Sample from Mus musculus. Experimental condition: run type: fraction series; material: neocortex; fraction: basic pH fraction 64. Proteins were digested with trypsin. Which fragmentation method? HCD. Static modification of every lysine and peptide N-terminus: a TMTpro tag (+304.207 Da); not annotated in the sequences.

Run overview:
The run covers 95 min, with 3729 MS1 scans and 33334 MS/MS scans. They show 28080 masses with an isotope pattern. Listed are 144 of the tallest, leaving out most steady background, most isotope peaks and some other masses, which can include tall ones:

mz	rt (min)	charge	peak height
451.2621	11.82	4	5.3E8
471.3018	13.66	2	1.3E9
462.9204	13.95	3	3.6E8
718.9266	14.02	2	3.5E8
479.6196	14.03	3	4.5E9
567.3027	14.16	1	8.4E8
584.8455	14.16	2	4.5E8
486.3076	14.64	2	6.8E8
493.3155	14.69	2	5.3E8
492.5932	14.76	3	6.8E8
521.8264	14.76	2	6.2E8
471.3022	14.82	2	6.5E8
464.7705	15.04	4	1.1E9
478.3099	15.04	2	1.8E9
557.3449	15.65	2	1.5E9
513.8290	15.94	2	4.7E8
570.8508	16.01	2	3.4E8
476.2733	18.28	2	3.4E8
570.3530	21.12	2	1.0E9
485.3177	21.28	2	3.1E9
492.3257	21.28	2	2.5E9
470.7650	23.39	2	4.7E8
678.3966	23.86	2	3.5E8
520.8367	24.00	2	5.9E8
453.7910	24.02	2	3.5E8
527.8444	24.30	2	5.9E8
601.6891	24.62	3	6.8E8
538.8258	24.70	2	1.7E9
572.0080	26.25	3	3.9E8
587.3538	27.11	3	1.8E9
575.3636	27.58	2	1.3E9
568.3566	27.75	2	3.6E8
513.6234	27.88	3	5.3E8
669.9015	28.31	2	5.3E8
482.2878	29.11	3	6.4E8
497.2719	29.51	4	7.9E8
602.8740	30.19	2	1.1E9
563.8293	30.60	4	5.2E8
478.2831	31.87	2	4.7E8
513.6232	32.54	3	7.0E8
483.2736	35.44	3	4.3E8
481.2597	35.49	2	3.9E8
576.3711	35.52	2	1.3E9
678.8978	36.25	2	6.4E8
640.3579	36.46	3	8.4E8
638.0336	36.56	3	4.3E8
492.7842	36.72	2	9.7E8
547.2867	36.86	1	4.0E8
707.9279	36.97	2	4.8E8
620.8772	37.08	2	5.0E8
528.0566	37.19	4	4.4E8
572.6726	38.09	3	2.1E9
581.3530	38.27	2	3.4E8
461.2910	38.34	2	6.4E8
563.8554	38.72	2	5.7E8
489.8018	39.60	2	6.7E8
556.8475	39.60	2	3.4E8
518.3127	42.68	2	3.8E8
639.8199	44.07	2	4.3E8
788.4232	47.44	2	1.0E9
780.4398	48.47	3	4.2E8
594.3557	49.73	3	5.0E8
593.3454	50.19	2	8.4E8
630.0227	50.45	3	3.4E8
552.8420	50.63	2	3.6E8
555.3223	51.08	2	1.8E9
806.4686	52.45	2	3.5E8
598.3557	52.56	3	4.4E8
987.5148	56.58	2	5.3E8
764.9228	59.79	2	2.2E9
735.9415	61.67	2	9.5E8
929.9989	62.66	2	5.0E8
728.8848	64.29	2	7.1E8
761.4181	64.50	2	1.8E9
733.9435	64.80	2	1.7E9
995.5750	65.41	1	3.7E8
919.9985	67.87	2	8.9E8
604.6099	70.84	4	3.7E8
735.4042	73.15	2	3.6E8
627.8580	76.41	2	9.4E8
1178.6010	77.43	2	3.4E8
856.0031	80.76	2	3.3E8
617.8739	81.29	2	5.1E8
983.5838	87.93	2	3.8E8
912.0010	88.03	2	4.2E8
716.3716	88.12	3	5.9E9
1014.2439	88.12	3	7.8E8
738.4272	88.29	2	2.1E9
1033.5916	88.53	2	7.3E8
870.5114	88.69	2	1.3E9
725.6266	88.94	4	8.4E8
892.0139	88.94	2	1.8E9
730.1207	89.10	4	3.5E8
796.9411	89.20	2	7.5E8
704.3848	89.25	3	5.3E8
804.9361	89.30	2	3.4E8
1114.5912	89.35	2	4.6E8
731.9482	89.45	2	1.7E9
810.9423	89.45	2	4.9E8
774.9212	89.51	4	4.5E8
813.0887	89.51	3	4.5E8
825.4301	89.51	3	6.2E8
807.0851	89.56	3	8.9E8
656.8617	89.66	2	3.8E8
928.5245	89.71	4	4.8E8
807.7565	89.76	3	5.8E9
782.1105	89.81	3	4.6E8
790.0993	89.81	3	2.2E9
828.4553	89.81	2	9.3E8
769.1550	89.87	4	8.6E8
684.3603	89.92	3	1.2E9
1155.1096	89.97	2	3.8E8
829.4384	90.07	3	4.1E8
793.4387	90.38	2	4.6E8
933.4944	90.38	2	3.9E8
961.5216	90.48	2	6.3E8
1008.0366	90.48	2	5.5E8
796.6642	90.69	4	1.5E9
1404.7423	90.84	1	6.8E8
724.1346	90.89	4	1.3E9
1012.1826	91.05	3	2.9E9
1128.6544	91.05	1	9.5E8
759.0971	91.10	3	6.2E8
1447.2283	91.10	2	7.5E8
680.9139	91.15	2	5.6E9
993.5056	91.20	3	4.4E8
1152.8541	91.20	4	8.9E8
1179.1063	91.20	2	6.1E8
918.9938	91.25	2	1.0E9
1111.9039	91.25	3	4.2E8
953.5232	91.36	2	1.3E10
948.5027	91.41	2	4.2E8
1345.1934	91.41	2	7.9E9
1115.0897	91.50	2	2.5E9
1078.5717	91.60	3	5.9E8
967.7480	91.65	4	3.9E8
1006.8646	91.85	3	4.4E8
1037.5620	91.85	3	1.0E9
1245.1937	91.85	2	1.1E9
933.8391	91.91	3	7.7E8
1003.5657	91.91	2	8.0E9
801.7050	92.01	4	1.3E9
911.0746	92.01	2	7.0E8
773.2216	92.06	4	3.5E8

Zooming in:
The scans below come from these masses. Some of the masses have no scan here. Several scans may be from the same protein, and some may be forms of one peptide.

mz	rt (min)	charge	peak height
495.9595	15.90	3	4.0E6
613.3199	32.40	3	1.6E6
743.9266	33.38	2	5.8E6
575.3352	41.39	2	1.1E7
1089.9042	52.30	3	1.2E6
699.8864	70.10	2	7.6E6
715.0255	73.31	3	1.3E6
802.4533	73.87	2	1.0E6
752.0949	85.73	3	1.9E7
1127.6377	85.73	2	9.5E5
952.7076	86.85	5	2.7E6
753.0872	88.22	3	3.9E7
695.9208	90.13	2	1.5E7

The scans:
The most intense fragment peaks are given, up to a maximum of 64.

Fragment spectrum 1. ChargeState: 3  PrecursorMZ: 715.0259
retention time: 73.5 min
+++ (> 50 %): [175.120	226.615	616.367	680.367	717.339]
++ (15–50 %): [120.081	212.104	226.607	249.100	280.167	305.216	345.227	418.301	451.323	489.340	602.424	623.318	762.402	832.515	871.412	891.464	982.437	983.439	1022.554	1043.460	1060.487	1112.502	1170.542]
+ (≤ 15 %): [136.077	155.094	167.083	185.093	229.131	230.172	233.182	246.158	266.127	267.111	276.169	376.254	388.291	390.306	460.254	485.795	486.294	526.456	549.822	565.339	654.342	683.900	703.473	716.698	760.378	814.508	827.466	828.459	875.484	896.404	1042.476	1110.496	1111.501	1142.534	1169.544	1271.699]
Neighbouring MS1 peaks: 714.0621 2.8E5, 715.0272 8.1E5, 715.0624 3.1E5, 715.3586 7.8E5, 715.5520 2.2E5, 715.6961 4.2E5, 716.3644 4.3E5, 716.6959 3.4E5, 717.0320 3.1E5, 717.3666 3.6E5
Proposed peptide: ALITEHQSFM[+15.9949]EEMTR
Conf.: 65%
Close rivals: ALITEHQSFMEEM[+15.9949]TR (prob. 35%)
These differ only in where the modification sits.
Source protein: Microtubule-actin cross-linking factor 1, isoforms 1/2/3/4 (Macf1, Q9QXZ0)
Interpreted peaks (best match): y1 = 175.120 | b2 = 489.340 | b5 = 832.515 | cleaved tag = 305.216 | Imm-F = 120.081 | b3 = 602.424 | y8-CH4SO = 982.437 | b4 = 703.473 | b1 = 376.254 | b5-H2O = 814.508 | y9-CH4SO = 1110.496 | y2 = 276.169

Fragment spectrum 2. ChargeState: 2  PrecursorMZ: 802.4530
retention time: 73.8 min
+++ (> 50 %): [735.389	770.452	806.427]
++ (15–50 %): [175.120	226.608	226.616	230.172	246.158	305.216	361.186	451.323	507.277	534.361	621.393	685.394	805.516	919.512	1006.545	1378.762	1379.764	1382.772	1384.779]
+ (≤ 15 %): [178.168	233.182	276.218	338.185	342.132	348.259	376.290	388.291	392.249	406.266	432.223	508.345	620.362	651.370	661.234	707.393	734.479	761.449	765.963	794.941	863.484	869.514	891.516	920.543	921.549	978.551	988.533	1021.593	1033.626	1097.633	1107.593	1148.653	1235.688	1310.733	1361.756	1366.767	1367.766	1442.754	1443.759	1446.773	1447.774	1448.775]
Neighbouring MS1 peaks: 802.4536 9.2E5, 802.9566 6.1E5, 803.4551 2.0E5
Proposed peptide: SDLDAISM[+15.9949]K
Conf.: 99%
Source protein: Microtubule-actin cross-linking factor 1, isoforms 1/2/3/4 (Macf1, Q9QXZ0)
Interpreted peaks: precursor-CH4SO++ = 770.452 | b4 = 735.389 | b5 = 806.427 | b6 = 919.512 | b2 = 507.277 | y3-CH4SO = 621.393 | y1 = 451.323 | y5-CH4SO = 805.516 | cleaved tag = 305.216 | b7 = 1006.545 | y3 = 685.394 | y2-CH4SO = 534.361 | y7-CH4SO = 1033.626 | b3 = 620.362 | y4-CH4SO = 734.479 | b1 = 392.249 | y5 = 869.514 | a6 = 891.516 | b7-H2O = 988.533 | y8-CH4SO = 1148.653 | a4 = 707.393 | y6-CH4SO isotope = 921.549 | y6-CH4SO = 920.543 | a7 = 978.551 | y7 = 1097.633

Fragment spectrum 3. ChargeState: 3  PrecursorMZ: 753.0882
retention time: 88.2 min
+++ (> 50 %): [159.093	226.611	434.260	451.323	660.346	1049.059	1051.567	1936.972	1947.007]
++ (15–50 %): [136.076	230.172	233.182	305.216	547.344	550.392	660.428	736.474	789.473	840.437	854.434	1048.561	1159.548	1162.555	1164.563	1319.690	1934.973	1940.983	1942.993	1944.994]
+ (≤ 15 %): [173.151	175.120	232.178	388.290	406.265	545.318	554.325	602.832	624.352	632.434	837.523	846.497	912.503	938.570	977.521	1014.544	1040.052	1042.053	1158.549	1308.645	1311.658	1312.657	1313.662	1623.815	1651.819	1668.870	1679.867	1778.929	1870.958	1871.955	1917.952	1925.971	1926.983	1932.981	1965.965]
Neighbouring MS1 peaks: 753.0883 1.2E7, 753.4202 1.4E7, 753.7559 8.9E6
Proposed peptide: ELIEGSRDDTTWVK
Conf.: 99%
Source protein: Microtubule-actin cross-linking factor 1, isoforms 1/2/3/4 (Macf1, Q9QXZ0)
Interpreted peaks: y1 = 451.323 | b1 = 434.260 | b9++ = 660.346 | Imm-W = 159.093 | y2 = 550.392 | b2 = 547.344 | b4 = 789.473 | b3 = 660.428 | y3 = 736.474 | cleaved tag = 305.216 | b9 = 1319.690 | b12++ = 854.434 | y5 = 938.570 | y4 = 837.523 | b5 = 846.497 | a3 = 632.434 | a1 = 406.265 | b7++ = 545.318 | b8++ = 602.832 | y13++ = 912.503

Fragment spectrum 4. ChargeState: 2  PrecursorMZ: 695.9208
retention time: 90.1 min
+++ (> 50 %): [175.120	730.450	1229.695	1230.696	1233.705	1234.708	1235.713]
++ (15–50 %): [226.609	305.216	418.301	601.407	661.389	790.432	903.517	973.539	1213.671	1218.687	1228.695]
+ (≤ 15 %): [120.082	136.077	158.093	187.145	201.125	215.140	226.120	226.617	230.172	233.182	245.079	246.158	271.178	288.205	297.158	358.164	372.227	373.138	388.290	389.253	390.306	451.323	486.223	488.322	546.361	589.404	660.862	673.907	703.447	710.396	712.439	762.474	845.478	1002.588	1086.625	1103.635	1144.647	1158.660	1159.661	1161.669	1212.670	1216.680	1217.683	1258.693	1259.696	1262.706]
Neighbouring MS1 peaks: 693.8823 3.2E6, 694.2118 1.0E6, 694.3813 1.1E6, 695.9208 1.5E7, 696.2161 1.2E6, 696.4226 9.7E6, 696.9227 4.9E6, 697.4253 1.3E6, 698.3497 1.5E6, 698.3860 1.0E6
Proposed peptide: LQDELVTLR
Conf.: 99%
Source protein: Microtubule-actin cross-linking factor 1, isoforms 1/2/3/4 (Macf1, Q9QXZ0)
Interpreted peaks: y6 = 730.450 | y1 = 175.120 | b4 = 790.432 | b5 = 903.517 | y5 = 601.407 | b3 = 661.389 | b1 = 418.301 | cleaved tag = 305.216 | y8 = 973.539 | y1-NH3 = 158.093 | y7 = 845.478 | y3-NH3 = 372.227 | b6 = 1002.588 | b2 = 546.361 | a1 = 390.306 | y2 = 288.205 | int(QDE) = 373.138 | y2-NH3 = 271.178 | int(DEL) = 358.164 | y3 = 389.253 | int(QDEL) = 486.223 | b7 = 1103.635 | y6-H2O = 712.439 | y4 = 488.322

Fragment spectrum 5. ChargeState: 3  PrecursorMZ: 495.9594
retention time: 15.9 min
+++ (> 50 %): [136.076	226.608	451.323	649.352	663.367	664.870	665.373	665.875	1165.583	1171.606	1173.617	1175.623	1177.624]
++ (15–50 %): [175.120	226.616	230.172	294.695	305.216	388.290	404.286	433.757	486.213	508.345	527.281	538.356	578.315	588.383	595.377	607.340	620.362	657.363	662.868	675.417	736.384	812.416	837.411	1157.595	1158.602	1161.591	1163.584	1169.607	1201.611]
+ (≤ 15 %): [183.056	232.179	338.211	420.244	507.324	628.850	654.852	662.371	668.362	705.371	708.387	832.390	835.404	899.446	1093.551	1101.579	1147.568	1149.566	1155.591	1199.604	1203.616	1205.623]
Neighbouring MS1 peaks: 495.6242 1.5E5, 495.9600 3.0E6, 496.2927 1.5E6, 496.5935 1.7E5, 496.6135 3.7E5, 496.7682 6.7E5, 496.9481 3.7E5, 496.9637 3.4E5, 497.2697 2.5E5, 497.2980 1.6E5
Proposed peptide: VTDRDSGK
Conf.: 90%
Source protein: Protocadherin 17 (Pcdh17, Q5HZI5)
Interpreted peaks: y1 = 451.323 | cleaved tag = 305.216 | y5++ = 433.757 | b1 = 404.286 | y2 = 508.345 | y3 = 595.377 | b3 = 620.362

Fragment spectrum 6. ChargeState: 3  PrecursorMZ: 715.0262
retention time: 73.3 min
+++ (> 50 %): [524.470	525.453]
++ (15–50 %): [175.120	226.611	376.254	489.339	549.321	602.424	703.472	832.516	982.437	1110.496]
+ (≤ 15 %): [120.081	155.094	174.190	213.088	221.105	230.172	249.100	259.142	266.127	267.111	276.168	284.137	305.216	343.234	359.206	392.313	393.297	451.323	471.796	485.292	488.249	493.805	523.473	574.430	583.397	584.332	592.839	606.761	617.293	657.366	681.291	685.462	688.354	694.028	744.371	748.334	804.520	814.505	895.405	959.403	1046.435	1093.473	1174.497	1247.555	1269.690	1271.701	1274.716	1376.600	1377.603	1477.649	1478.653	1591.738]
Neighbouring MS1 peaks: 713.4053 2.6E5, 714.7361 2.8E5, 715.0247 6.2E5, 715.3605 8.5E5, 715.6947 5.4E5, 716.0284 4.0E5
Proposed peptide: ALITEHQSFMEEM[+15.9949]TR
Conf.: 85%
Close rivals: ALITEHQSFM[+15.9949]EEMTR (prob. 10%)
These differ only in where the modification sits.
Source protein: Microtubule-actin cross-linking factor 1, isoforms 1/2/3/4 (Macf1, Q9QXZ0)
Interpreted peaks (best match): b5 = 832.516 | b2 = 489.339 | y8-CH4SO = 982.437 | b3 = 602.424 | y9-CH4SO = 1110.496 | b4 = 703.472 | b1 = 376.254 | y1 = 175.120 | b7++ = 549.321 | b5-H2O = 814.505 | y7-CH4SO = 895.405 | b4-H2O = 685.462 | b6++ = 485.292 | y6-CH4SO = 748.334 | y8 = 1046.435 | y10-CH4SO = 1247.555 | cleaved tag = 305.216 | y4-CH4SO = 488.249 | y3-CH4SO = 359.206 | a5 = 804.520 | b8++ = 592.839 | y12-CH4SO isotope = 1478.653 | Imm-F = 120.081 | y2 = 276.168 | y9 = 1174.497 | y5-CH4SO = 617.293 | a3 = 574.430 | y12-CH4SO = 1477.649 | y2-NH3 = 259.142 | y7 = 959.403 | y5 = 681.291 | y11-CH4SO isotope = 1377.603 | y11-CH4SO = 1376.600 | b9-H2O++ = 657.366

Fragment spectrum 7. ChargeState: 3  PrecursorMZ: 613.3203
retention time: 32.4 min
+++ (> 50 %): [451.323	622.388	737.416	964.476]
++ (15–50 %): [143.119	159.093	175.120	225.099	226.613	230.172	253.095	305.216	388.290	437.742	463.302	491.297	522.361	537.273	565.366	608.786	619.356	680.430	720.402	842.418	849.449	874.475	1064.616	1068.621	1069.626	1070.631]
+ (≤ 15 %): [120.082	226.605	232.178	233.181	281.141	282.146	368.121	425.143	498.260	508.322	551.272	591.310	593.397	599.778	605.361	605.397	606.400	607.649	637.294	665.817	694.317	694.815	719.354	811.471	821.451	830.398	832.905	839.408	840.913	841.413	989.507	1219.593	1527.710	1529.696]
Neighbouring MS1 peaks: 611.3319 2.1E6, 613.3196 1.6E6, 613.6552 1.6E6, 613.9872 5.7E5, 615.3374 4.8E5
Proposed peptide: WQTEDHDGNK
Conf.: 99%
Source protein: Family with sequence similarity 124, member A (Fam124a, D3Z5V4)
Interpreted peaks: b5 = 964.476 | y3 = 622.388 | y4 = 737.416 | y1 = 451.323 | b1 = 491.297 | cleaved tag = 305.216 | b2 = 619.356 | int(DH) = 253.095 | b4 = 849.449 | b7++ = 608.786 | b3 = 720.402 | y2 = 565.366 | a1 = 463.302 | Imm-W = 159.093 | int(DH-CO) = 225.099 | y5++ = 437.742 | y5 = 874.475 | b9++ isotope = 694.815 | b6++ = 551.272 | y6 = 989.507 | precursor-NH3+++ = 607.649 | b7-H2O++ = 599.778 | b9++ = 694.317 | y8 = 1219.593 | int(DHD) = 368.121 | y3-NH3 = 605.361 | b8++ = 637.294 | a4 = 821.451 | y9-NH3++ = 665.817 | int(DHDG) = 425.143

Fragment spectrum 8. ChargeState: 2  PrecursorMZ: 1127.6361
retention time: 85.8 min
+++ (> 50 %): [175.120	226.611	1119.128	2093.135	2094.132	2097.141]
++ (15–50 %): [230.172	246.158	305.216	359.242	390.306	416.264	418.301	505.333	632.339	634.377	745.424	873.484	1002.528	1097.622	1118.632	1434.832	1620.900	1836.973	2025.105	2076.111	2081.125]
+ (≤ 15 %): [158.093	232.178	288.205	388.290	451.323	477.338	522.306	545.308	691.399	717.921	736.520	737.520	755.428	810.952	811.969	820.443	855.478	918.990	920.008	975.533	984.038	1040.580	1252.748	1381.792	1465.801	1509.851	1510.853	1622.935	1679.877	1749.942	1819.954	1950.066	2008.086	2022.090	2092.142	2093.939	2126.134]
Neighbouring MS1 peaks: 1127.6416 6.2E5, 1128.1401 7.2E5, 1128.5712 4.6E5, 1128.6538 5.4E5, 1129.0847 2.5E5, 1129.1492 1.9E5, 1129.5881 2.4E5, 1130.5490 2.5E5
Proposed peptide: LSEGEKEQISEQLR
Conf.: 99%
Source protein: Microtubule-actin cross-linking factor 1, isoforms 1/2/3/4 (Macf1, Q9QXZ0)
Interpreted peaks: y1 = 175.120 | precursor-NH3++ = 1119.128 | y7 = 873.484 | b1 = 418.301 | y13 = 1836.973 | y3 = 416.264 | precursor-H2O++ = 1118.632 | y5 = 632.339 | y11 = 1620.900 | cleaved tag = 305.216 | a1 = 390.306 | y8 = 1002.528 | y9 = 1434.832 | y6 = 745.424 | b3 = 634.377 | b2 = 505.333 | b7 = 1381.792 | b12++ = 984.038 | b5 = 820.443 | b9++ = 811.969 | y11++ = 810.952 | y12 = 1749.942 | b13++ = 1040.580 | y13++ = 918.990 | y4 = 545.308 | b11++ = 920.008 | b6 = 1252.748 | b9 = 1622.935 | b8++ = 755.428 | b8 isotope = 1510.853 | b8 = 1509.851 | b12-NH3++ = 975.533 | y13-NH3 = 1819.954 | b4 = 691.399 | y1-NH3 = 158.093 | y2 = 288.205 | y9++ = 717.921 | a2 = 477.338

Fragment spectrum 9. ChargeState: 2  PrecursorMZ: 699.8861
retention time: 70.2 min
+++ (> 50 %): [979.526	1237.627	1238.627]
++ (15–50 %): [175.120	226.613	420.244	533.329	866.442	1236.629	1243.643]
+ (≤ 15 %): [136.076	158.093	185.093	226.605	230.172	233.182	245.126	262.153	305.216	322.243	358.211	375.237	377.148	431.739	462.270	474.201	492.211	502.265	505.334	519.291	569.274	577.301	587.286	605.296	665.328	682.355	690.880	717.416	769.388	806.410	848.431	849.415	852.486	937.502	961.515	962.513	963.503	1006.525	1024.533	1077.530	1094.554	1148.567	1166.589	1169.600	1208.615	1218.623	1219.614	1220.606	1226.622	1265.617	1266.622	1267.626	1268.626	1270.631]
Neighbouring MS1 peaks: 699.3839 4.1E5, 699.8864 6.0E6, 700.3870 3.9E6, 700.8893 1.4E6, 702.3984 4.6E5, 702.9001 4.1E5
Proposed peptide: DIPSYGSLSR
Conf.: 99%
Source protein: Splicing regulator ARVCF (Arvcf, P98203)
Interpreted peaks: y9 = 979.526 | y8 = 866.442 | b1 = 420.244 | y1 = 175.120 | b2 = 533.329 | Imm-Y = 136.076 | y8-NH3 = 849.415 | b4 = 717.416 | y2-NH3 = 245.126 | b7 = 1024.533 | a2 = 505.334 | b7-H2O = 1006.525 | y6 = 682.355 | y9-H2O isotope = 962.513 | y9-H2O = 961.515 | precursor-H2O++ = 690.880 | y7 = 769.388 | int(PSYGSL) = 605.296 | cleaved tag = 305.216 | y1-NH3 = 158.093 | y8-H2O = 848.431 | int(PSYGS) = 492.211 | b6 = 937.502 | y4 = 462.270 | y2 = 262.153 | y5 = 519.291 | int(PS) = 185.093 | y3-NH3 = 358.211 | y5-NH3 = 502.265 | y3 = 375.237 | y6-NH3 = 665.328

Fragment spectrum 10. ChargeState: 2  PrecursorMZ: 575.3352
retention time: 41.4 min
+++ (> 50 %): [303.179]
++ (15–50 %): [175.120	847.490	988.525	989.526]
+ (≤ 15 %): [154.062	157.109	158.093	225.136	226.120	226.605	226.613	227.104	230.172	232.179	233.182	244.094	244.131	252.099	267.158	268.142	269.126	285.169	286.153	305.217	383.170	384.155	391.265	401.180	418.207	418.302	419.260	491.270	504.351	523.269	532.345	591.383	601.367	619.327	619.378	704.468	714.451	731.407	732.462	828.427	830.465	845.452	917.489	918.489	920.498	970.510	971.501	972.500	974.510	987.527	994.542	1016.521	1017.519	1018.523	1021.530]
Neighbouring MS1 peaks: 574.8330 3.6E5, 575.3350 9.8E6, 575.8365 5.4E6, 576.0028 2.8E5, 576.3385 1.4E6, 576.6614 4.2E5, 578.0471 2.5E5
Proposed peptide: NLSLDQR
Conf.: 99%
Source protein: Splicing regulator ARVCF (Arvcf, P98203)
Interpreted peaks: y2 = 303.179 | b5 = 847.490 | y1 = 175.120 | y2-NH3 = 286.153 | b3 = 619.378 | b1 = 419.260 | b2 = 532.345 | y2-H2O = 285.169 | b4 = 732.462 | b3-H2O = 601.367 | int(DQ) = 244.094 | y1-NH3 = 158.093 | y3-NH3 = 401.180 | y6 = 731.407 | a3 = 591.383 | a4 = 704.468 | y1-H2O = 157.109 | b4-H2O = 714.451 | cleaved tag = 305.217 | a2 = 504.351 | y3 = 418.207 | b5-NH3 = 830.465 | a1 = 391.265

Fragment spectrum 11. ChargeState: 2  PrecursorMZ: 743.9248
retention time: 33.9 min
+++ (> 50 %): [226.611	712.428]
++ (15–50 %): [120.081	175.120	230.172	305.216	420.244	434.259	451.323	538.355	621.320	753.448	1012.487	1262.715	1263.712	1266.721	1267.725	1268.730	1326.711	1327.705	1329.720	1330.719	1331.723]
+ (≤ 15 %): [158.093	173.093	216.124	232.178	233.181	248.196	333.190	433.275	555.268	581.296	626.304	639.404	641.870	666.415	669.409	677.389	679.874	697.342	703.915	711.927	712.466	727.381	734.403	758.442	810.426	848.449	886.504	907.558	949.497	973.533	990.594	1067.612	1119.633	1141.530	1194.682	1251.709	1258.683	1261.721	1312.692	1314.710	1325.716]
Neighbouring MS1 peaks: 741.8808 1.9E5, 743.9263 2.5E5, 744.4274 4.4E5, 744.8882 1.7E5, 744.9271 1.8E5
Proposed peptide: DNSINTSK
Conf.: 99%
Source protein: Versican core protein (Vcan, Q62059)
Interpreted peaks: y1 = 451.323 | y4 = 753.448 | y2 = 538.355 | cleaved tag = 305.216 | b1 = 420.244 | b3 = 621.320 | b4 = 734.403 | y3 = 639.404 | b5 = 848.449 | y7 = 1067.612 | b6 = 949.497

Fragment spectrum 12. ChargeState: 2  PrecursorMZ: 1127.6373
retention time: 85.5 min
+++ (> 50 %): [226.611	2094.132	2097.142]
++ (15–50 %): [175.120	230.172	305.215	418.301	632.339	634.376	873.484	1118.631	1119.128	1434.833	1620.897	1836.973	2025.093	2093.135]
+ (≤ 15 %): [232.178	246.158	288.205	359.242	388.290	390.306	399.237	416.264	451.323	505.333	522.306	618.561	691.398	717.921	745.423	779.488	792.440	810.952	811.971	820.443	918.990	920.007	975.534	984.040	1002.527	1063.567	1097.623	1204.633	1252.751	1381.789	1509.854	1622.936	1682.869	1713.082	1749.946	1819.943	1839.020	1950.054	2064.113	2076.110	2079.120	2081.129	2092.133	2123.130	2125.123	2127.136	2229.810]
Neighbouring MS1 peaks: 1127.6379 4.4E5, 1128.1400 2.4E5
Same precursor as scan 8 and at about the same time. Shared peaks include that scan's y8, y9, y9++, y11, y11++, y12, y13 and y13++.
Proposed peptide: LSEGEKEQISEQLR
Conf.: 99%
Source protein: Microtubule-actin cross-linking factor 1, isoforms 1/2/3/4 (Macf1, Q9QXZ0)
Interpreted peaks: b1 = 418.301 | y13 = 1836.973 | y1 = 175.120 | y11 = 1620.897 | precursor-NH3++ = 1119.128 | y7 = 873.484 | cleaved tag = 305.215 | precursor-H2O++ = 1118.631 | y5 = 632.339 | b3 = 634.376 | y9 = 1434.833 | y3 = 416.264 | a1 = 390.306 | b2 = 505.333 | b5 = 820.443 | y6 = 745.423 | y11++ = 810.952 | b12++ = 984.040 | b12-NH3 = 1950.054 | y12 = 1749.946 | b7 = 1381.789 | b9 = 1622.936 | y8 = 1002.527 | y13++ = 918.990 | y13-NH3 = 1819.943 | b9++ = 811.971 | y9++ = 717.921 | b12-NH3++ = 975.534 | b8 = 1509.854 | b4 = 691.398 | b11 = 1839.020 | y2 = 288.205 | b11++ = 920.007 | y3-NH3 = 399.237 | b6 = 1252.751

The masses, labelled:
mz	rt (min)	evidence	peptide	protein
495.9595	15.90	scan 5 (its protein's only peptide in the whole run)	VTDRDSGK	Pcdh17 (rests on one peptide)
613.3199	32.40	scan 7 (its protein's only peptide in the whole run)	WQTEDHDGNK	Fam124a (rests on one peptide)
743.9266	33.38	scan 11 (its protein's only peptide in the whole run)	DNSINTSK	Vcan (rests on one peptide)
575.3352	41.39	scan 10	NLSLDQR	Arvcf
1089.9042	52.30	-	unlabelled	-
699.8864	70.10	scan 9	DIPSYGSLSR	Arvcf
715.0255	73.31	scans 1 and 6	ALITEHQSFMEEM[+15.9949]TR (site uncertain)	Macf1
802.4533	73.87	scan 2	SDLDAISM[+15.9949]K	Macf1
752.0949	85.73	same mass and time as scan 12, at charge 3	LSEGEKEQISEQLR	Macf1
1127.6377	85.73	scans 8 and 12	LSEGEKEQISEQLR	Macf1
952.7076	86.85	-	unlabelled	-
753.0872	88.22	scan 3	ELIEGSRDDTTWVK	Macf1
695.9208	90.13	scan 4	LQDELVTLR	Macf1

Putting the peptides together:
- Scans 1, 2, 3, 4, 6, 8 and 12: 5 peptides of Microtubule-actin cross-linking factor 1, isoforms 1/2/3/4 (Macf1, Q9QXZ0). These scans cover residues 512-520, 1106-1114, 1499-1512, 6683-6696 and 6874-6888 of its 7354 residues.
- Scans 9 and 10: 2 peptides of Splicing regulator ARVCF (Arvcf, P98203). These scans cover residues 199-208 and 736-742 of its 962 residues.